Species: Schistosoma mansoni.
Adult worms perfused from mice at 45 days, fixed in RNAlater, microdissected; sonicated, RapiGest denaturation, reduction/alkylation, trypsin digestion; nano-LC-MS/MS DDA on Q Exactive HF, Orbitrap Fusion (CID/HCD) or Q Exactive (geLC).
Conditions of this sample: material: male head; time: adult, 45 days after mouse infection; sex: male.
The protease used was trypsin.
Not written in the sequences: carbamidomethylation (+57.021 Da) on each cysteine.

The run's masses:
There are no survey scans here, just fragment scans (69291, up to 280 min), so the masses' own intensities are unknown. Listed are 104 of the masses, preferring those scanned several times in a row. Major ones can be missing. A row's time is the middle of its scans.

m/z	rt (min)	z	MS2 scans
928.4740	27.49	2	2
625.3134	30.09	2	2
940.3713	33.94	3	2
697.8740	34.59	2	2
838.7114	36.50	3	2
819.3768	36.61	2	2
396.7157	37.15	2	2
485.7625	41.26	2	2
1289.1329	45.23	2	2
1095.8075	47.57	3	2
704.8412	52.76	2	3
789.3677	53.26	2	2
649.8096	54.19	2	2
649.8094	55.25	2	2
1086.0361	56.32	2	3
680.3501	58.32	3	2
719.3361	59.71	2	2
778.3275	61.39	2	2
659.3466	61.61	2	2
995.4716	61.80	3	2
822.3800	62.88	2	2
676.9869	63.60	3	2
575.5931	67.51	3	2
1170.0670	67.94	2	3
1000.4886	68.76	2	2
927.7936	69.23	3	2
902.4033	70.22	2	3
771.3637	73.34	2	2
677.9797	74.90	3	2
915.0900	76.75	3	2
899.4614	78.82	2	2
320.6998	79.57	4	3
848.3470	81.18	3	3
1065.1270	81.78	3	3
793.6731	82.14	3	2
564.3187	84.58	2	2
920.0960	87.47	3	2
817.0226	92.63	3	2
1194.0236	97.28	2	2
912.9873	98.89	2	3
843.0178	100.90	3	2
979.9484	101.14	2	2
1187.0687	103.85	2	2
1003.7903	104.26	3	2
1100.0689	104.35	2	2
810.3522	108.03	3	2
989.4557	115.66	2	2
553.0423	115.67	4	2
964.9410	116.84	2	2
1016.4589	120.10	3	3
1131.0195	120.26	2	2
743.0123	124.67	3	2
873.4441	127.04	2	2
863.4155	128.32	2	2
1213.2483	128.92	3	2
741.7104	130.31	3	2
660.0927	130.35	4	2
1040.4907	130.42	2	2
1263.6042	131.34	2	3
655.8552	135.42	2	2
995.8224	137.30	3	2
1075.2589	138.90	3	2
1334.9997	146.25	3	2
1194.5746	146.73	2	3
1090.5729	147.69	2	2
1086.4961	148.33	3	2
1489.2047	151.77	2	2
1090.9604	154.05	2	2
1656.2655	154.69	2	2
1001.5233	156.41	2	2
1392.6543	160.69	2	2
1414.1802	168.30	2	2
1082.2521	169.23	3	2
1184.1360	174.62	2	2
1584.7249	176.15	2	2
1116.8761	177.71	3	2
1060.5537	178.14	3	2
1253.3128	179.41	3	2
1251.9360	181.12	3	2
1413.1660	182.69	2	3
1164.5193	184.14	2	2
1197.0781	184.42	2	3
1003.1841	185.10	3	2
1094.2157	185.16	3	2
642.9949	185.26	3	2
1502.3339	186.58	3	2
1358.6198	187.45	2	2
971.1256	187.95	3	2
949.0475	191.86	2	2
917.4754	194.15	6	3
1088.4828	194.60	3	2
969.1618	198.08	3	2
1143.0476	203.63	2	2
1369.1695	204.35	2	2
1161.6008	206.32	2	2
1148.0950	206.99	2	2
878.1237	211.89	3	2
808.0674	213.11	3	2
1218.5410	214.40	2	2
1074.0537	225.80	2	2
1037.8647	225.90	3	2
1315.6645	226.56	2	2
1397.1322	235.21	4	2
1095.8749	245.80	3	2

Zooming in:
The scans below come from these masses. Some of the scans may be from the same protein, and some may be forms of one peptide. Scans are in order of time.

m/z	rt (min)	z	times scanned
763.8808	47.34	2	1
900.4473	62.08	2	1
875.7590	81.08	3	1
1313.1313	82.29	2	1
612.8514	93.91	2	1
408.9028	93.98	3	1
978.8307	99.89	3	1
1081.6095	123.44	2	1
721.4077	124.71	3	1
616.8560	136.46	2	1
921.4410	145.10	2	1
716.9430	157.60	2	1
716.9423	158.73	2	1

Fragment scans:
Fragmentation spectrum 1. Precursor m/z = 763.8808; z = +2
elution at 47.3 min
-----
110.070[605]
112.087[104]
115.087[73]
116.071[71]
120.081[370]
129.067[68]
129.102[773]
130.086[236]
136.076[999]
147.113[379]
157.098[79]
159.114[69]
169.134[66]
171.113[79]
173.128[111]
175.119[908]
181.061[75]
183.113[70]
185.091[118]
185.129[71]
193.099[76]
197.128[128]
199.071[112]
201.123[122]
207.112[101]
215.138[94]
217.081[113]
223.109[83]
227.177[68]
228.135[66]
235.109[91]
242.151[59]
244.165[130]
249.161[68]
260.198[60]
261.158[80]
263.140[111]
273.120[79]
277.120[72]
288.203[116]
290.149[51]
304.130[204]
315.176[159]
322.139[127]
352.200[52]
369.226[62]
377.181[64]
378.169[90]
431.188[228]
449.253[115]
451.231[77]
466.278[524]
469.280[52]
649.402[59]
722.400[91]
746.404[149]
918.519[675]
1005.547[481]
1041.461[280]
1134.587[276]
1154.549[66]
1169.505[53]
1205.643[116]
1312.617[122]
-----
ID: ASYAESPVQQPPPR
Posterior probability: 0.99
Assignments: 112.09 (immonium R-NH3), 136.08 (immonium Y), 157.10 (int(SP-CO)), 169.13 (int(PV-CO)), 175.12 (y1), 185.09 (int(SP)), 197.13 (int(PV)), 199.07 (int(ES-H2O)), 207.11 (int(YA-CO)), 217.08 (int(ES)), 228.14 (int(VQ)), 235.11 (int(YA)), 304.13 (b3-H2O), 322.14 (b3), 352.20 (y3-NH3), 369.23 (y3), 449.25 (y4-NH3), 451.23 (int(QQPP)), 466.28 (y4), 722.40 (y6), 918.52 (y8), 1005.55 (y9), 1134.59 (y10), 1205.64 (y11)

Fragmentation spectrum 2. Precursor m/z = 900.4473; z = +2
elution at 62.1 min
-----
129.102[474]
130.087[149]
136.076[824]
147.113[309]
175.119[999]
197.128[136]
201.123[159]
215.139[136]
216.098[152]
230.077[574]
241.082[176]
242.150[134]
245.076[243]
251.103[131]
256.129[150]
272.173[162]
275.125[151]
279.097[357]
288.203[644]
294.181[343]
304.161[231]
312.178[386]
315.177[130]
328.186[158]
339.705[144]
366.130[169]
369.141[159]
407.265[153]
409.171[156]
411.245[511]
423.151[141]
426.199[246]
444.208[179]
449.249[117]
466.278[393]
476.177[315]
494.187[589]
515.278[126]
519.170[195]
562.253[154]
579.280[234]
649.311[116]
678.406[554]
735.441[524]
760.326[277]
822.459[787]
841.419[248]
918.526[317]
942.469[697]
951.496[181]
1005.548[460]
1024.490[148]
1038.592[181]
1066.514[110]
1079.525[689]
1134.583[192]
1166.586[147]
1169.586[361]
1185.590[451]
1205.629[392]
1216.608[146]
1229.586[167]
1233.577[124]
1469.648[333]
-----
Against scan 1, the neutral mass is about 273.13 Da heavier. Recurring here: that scan's y1, y4, y8, y9, y10 and y11.
ID: SVSASYAESPVQQPPPR
Posterior probability: 0.90
Assignments: 136.08 (immonium Y), 175.12 (y1), 256.13 (b3-H2O), 272.17 (y2), 409.17 (int(SASY)), 449.25 (y4-NH3), 466.28 (y4), 918.53 (y8), 1005.55 (y9), 1134.58 (y10), 1205.63 (y11)

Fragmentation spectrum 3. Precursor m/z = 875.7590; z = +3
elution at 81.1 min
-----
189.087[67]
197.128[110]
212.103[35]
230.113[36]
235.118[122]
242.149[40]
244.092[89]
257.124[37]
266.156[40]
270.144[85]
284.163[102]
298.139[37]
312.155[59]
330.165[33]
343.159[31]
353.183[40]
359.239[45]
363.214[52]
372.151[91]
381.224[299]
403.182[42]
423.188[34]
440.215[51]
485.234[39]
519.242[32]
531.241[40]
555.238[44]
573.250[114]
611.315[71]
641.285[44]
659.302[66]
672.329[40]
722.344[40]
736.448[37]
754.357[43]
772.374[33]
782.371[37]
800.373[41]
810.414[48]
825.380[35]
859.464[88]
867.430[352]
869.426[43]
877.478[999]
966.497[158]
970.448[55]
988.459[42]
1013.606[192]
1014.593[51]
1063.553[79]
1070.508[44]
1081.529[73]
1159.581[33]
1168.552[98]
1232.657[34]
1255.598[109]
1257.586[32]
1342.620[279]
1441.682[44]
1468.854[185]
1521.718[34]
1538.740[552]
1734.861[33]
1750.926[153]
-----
ID: STVDQQIDTVPVSSSDVGAQTEPHK
Posterior probability: 0.99
Assignments: 189.09 (b2), 197.13 (int(VP)), 212.10 (int(QT-H2O)), 230.11 (int(QT)), 235.12 (int(PH)), 242.15 (int(QI)), 244.09 (int(DQ)), 257.12 (int(QQ)), 270.14 (b3-H2O), 312.16 (int(IDT-H2O)), 330.17 (int(IDT)), 343.16 (int(VDQ)), 363.21 (y3-H2O), 372.15 (int(DQQ)), 381.22 (y3), 403.18 (b4), 485.23 (int(DQQI)), 531.24 (b5), 573.25 (int(PVSSSD)), 611.32 (y5), 641.29 (b6-H2O), 659.30 (b6), 722.34 (y6-NH3), 772.37 (b7), 810.41 (y7), 867.43 (y8), 966.50 (y9), 970.45 (b9-H2O), 988.46 (b9), 1070.51 (b10-NH3), 1081.53 (y10), 1168.55 (y11), 1255.60 (y12), 1342.62 (y13), 1441.68 (y14), 1521.72 (y15-NH3), 1538.74 (y15)

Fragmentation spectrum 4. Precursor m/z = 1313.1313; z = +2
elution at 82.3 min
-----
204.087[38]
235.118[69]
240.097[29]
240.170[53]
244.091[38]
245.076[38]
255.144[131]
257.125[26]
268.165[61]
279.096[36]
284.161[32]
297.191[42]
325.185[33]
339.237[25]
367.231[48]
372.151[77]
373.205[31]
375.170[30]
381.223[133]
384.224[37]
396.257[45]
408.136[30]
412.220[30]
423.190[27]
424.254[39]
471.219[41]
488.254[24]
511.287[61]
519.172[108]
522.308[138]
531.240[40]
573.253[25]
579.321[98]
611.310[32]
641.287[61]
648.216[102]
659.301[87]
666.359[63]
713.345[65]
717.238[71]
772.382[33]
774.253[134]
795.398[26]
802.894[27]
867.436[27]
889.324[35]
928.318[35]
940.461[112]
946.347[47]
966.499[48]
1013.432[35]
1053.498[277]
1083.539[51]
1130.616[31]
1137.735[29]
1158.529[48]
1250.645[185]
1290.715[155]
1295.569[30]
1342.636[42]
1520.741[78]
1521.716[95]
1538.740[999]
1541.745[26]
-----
The same neutral mass as scan 3, in a different charge state. The peaks in common include scan 3's b5, b6, b7, y3, y5, y8, y9 and y15.
ID: STVDQQIDTVPVSSSDVGAQTEPHK
Posterior probability: 0.90
Assignments: 257.13 (int(GAQ)), 284.16 (int(PVS)), 372.15 (int(DQQ)), 381.22 (y3), 471.22 (int(VDQQ)), 531.24 (b5), 573.25 (int(PVSSSD)), 611.31 (y5), 641.29 (b6-H2O), 659.30 (b6), 772.38 (b7), 867.44 (y8), 966.50 (y9), 1520.74 (y15-H2O), 1521.72 (y15-NH3), 1538.74 (y15)

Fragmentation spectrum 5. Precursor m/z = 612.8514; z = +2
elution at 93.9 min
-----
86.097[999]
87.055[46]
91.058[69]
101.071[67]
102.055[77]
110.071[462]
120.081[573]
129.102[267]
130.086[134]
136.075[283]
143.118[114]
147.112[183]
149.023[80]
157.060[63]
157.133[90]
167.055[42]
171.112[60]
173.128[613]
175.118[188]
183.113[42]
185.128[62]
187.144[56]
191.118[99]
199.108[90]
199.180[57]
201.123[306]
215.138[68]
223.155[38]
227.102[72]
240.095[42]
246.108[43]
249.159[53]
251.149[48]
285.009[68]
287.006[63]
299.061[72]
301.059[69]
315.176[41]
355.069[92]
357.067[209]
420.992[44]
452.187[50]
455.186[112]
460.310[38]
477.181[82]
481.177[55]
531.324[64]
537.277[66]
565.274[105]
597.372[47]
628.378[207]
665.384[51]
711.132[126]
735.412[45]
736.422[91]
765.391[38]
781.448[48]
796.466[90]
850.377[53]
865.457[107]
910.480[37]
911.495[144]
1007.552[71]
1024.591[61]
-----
ID: SLLDGAAHLSLK
Posterior probability: 0.99
Assignments: 86.10 (immonium L/I), 110.07 (immonium H), 129.10 (y1-H2O), 130.09 (y1-NH3), 147.11 (y1), 173.13 (a2), 183.11 (b2-H2O), 201.12 (b2), 223.16 (int(HL-CO)), 251.15 (int(HL)), 460.31 (y4), 597.37 (y5), 765.39 (b8), 796.47 (y8), 911.50 (y9), 1007.55 (y10-NH3), 1024.59 (y10)

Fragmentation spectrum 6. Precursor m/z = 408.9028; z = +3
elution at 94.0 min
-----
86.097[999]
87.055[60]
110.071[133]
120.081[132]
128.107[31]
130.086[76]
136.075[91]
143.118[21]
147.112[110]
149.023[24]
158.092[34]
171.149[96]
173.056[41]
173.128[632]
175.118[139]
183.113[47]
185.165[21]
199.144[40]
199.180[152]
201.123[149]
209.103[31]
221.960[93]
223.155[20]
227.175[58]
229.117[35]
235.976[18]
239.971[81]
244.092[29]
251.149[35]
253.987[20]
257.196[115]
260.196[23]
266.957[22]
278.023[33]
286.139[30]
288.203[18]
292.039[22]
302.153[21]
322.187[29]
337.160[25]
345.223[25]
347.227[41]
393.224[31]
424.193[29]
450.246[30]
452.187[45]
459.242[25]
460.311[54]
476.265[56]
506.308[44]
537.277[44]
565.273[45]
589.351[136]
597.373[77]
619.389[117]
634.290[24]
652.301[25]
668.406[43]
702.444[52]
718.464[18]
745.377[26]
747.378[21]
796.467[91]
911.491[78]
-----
Same neutral mass as scan 5, in a different charge state and at about the same time. The peaks in common include scan 5's b2, y1, y4, y5, y8 and y9.
ID: SLLDGAAHLSLK
Posterior probability: 0.99
Assignments: 86.10 (immonium L/I), 110.07 (immonium H), 130.09 (y1-NH3), 147.11 (y1), 173.06 (int(DG)), 173.13 (a2), 183.11 (b2-H2O), 199.18 (int(LL-CO)), 201.12 (b2), 209.10 (int(AH)), 223.16 (int(HL-CO)), 227.18 (int(LL)), 229.12 (int(LD)), 244.09 (int(DGA)), 251.15 (int(HL)), 260.20 (y2), 286.14 (int(LDG)), 322.19 (int(AHL)), 337.16 (int(GAAH)), 347.23 (y3), 393.22 (int(AAHL)), 460.31 (y4), 597.37 (y5), 668.41 (y6), 747.38 (b8-H2O), 796.47 (y8), 911.49 (y9)

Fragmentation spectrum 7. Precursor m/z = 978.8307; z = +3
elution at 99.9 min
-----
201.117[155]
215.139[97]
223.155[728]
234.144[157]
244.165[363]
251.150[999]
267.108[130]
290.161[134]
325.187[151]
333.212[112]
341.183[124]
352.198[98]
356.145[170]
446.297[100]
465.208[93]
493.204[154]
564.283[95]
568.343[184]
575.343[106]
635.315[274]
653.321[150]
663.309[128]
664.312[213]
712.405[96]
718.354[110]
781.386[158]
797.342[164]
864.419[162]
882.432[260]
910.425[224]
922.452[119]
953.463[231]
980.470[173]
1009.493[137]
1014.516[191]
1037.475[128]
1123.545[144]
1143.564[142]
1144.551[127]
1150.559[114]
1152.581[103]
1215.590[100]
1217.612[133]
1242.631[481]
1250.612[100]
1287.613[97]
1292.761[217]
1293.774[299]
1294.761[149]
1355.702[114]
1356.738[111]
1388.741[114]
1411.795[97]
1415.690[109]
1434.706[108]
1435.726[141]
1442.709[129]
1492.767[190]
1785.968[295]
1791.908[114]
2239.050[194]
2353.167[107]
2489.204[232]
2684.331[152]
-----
ID: HLTETATQATSVTTHIVESSQHEIVSK
Posterior probability: 0.99
Assignments: 215.14 (y4-NH3++), 223.16 (a2), 234.14 (y2), 251.15 (b2), 267.11 (int(HE)), 333.21 (y3), 352.20 (b3), 446.30 (y4), 564.28 (b5-H2O), 575.34 (y5), 635.32 (b6-H2O), 653.32 (b6), 712.41 (y6), 781.39 (b15-H2O++), 864.42 (b8-H2O), 882.43 (b8), 953.46 (b9), 1014.52 (y9), 1037.48 (b10-NH3), 1123.55 (b11-H2O), 1143.56 (y10), 1242.63 (y11), 1355.70 (y12), 1442.71 (b14), 1492.77 (y13), 1791.91 (b17), 2353.17 (y22), 2489.20 (b23), 2684.33 (y25)

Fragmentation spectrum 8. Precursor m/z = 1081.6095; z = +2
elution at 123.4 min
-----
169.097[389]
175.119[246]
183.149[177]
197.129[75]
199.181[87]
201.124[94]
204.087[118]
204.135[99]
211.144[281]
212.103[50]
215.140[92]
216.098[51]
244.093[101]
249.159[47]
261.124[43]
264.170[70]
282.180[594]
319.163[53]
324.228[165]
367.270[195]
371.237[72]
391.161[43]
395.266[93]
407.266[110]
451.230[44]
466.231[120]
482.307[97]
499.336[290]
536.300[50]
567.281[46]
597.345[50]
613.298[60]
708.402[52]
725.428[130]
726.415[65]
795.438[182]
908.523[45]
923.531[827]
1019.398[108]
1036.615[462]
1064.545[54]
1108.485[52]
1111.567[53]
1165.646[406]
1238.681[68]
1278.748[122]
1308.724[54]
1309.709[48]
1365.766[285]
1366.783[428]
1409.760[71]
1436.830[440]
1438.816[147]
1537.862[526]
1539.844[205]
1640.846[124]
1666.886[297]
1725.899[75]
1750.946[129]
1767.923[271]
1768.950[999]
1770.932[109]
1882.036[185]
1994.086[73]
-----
ID: APLITETASLELPTPEPVRK
Posterior probability: 0.99
Assignments: 169.10 (b2), 183.15 (int(PL-CO)), 197.13 (int(PV)), 201.12 (int(SL)), 211.14 (int(PL)), 215.14 (int(IT)), 264.17 (b3-H2O), 282.18 (b3), 324.23 (int(PLI)), 367.27 (a4), 395.27 (b4), 482.31 (y4-NH3), 499.34 (y4), 708.40 (b7-H2O), 725.43 (y6), 726.42 (b7), 923.53 (y8), 1036.62 (y9), 1165.65 (y10), 1278.75 (y11), 1365.77 (y12), 1436.83 (y13), 1537.86 (y14), 1666.89 (y15), 1750.95 (y16-NH3), 1767.92 (y16), 1994.09 (y18)

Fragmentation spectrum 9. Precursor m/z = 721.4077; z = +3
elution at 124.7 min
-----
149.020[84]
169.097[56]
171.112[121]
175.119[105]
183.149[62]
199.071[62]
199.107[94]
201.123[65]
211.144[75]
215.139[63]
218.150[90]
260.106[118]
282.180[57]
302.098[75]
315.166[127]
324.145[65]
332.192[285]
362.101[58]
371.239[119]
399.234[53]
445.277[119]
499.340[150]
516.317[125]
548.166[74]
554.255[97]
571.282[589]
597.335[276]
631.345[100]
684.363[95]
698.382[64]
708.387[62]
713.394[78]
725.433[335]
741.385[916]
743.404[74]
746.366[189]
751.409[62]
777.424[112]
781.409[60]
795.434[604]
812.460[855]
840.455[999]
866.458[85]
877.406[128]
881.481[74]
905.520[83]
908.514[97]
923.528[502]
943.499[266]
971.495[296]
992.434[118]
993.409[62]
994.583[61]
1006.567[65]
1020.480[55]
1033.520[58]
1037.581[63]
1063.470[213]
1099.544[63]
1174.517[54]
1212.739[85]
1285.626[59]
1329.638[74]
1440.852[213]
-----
Same neutral mass as scan 8, at another charge. Recurring here: scan 8's b2, b3, y4, y6 and y8.
ID: APLITETASLELPTPEPVRK
Posterior probability: 0.90
Assignments: 169.10 (b2), 282.18 (b3), 499.34 (y4), 708.39 (b7-H2O), 725.43 (y6), 866.46 (b9-H2O), 905.52 (y8-H2O), 923.53 (y8), 1037.58 (y19-NH3++)
Likely also present: RLEGDIGVMQADMDDAINAK (3+), giving 218.15 (y2), 332.19 (y3), 399.23 (b3), 445.28 (y4), 571.28 (b5), 684.36 (b6), 741.39 (b7), 746.37 (y7), 840.46 (b8), 877.41 (y8), 971.50 (b9), 992.43 (y9), 1063.47 (y10)

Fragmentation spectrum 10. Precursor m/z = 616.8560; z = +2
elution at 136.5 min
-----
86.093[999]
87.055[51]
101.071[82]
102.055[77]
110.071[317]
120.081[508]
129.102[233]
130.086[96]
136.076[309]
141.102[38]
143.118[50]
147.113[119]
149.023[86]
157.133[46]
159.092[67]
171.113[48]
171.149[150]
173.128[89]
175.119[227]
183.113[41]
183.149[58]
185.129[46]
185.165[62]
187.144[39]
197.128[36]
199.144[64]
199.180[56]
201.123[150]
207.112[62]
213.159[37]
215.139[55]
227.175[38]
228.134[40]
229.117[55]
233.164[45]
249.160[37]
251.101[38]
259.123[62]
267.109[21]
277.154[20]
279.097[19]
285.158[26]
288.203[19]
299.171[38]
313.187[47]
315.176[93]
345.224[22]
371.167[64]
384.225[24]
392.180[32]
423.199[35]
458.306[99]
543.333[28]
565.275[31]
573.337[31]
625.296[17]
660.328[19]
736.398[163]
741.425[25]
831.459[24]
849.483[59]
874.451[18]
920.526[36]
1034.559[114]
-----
ID: VVNAIYDLLGR
Posterior probability: 0.98
Assignments: 87.06 (immonium N), 136.08 (immonium Y), 171.15 (a2), 175.12 (y1), 199.14 (b2), 285.16 (int(VNA)), 299.17 (int(NAI)), 313.19 (b3), 345.22 (y3), 384.23 (b4), 392.18 (int(IYD)), 458.31 (y4), 573.34 (y5), 736.40 (y6), 849.48 (y7), 920.53 (y8), 1034.56 (y9)

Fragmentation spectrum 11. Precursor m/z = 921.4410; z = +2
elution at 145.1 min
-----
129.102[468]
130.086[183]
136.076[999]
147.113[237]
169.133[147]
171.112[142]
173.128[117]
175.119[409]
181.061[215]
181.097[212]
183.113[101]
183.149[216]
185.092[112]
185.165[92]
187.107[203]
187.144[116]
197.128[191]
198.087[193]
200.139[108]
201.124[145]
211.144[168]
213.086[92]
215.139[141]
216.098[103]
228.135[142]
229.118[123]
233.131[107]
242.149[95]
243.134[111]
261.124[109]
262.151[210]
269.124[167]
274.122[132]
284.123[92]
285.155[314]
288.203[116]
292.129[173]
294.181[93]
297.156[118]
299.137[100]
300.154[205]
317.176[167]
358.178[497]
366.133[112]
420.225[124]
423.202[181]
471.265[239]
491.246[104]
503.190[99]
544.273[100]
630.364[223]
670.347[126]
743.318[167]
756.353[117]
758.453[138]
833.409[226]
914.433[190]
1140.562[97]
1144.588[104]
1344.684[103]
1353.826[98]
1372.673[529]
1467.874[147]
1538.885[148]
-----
ID: unknown

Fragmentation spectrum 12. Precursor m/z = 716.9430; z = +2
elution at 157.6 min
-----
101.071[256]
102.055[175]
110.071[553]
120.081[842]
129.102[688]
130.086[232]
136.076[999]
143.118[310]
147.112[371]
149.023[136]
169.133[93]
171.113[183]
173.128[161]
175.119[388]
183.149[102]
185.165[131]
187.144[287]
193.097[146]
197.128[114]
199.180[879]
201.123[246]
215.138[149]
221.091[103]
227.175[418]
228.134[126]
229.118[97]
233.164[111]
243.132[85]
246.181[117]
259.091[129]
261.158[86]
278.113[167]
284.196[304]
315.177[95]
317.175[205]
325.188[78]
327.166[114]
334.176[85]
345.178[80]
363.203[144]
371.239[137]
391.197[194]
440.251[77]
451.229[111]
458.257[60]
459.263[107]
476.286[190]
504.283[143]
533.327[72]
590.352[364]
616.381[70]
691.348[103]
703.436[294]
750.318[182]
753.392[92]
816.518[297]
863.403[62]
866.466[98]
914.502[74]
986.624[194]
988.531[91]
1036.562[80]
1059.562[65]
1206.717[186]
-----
ID: LLGYGIIIGSSLVK
Posterior probability: 0.99
Assignments: 129.10 (y1-H2O), 130.09 (y1-NH3), 136.08 (immonium Y), 147.11 (y1), 199.18 (a2), 227.18 (b2), 246.18 (y2), 278.11 (int(GYG)), 284.20 (b3), 334.18 (int(LGY)), 345.18 (int(IGSS)), 391.20 (int(LGYG)), 476.29 (a5), 504.28 (b5), 533.33 (y5), 590.35 (y6), 703.44 (y7), 816.52 (y8), 986.62 (y10), 1206.72 (y12)

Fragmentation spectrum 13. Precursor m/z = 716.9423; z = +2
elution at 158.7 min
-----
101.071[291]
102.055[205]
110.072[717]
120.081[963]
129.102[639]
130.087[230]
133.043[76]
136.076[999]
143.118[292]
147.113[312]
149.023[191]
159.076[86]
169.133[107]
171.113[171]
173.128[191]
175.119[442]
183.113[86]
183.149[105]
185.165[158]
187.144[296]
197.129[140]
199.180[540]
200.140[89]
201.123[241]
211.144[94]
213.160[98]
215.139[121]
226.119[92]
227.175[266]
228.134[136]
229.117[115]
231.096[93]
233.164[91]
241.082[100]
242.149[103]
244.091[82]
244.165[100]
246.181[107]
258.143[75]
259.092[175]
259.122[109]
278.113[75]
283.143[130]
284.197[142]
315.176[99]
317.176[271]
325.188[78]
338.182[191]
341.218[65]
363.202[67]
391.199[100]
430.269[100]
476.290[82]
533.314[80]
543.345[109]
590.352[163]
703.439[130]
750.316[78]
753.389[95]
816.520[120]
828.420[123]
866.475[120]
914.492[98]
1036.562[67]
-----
Same precursor as scan 12. Recurring here: that scan's b2, b3, y1, y2, y6, y7 and y8.
ID: LLGYGIIIGSSLVK
Posterior probability: 0.99
Assignments: 129.10 (y1-H2O), 130.09 (y1-NH3), 136.08 (immonium Y), 147.11 (y1), 199.18 (a2), 227.18 (b2), 246.18 (y2), 258.14 (int(IGS)), 278.11 (int(GYG)), 284.20 (b3), 391.20 (int(LGYG)), 590.35 (y6), 703.44 (y7), 816.52 (y8)

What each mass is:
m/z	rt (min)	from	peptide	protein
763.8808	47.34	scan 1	ASYAESPVQQPPPR	RRM domain-containing protein (A0A5K4F3L3)
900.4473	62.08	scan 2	SVSASYAESPVQQPPPR	RRM domain-containing protein (A0A5K4F3L3)
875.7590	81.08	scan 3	STVDQQIDTVPVSSSDVGAQTEPHK	RRM domain-containing protein (A0A5K4F3L3)
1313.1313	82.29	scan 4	STVDQQIDTVPVSSSDVGAQTEPHK	RRM domain-containing protein (A0A5K4F3L3)
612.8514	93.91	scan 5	SLLDGAAHLSLK	RRM domain-containing protein (A0A5K4F3L3)
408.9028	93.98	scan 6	SLLDGAAHLSLK	RRM domain-containing protein (A0A5K4F3L3)
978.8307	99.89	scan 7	HLTETATQATSVTTHIVESSQHEIVSK	RRM domain-containing protein (A0A5K4F3L3)
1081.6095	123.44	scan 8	APLITETASLELPTPEPVRK	RRM domain-containing protein (A0A5K4F3L3)
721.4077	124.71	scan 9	APLITETASLELPTPEPVRK	RRM domain-containing protein (A0A5K4F3L3)
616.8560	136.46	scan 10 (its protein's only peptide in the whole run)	VVNAIYDLLGR	Kv channel-interacting protein 4 (G4VEN2) (rests on one peptide)
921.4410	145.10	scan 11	unassigned	-
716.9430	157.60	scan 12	LLGYGIIIGSSLVK	Mannose-P-dolichol utilization defect 1 protein homolog (A0A3Q0KQK4)
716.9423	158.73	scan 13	LLGYGIIIGSSLVK	Mannose-P-dolichol utilization defect 1 protein homolog (A0A3Q0KQK4)

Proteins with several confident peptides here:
- Scans 1, 2, 3, 4, 5, 6, 7, 8 and 9: 6 peptides of RRM domain-containing protein (A0A5K4F3L3). These scans cover residues 2-45, 52-71 and 84-120 of its 1310 residues.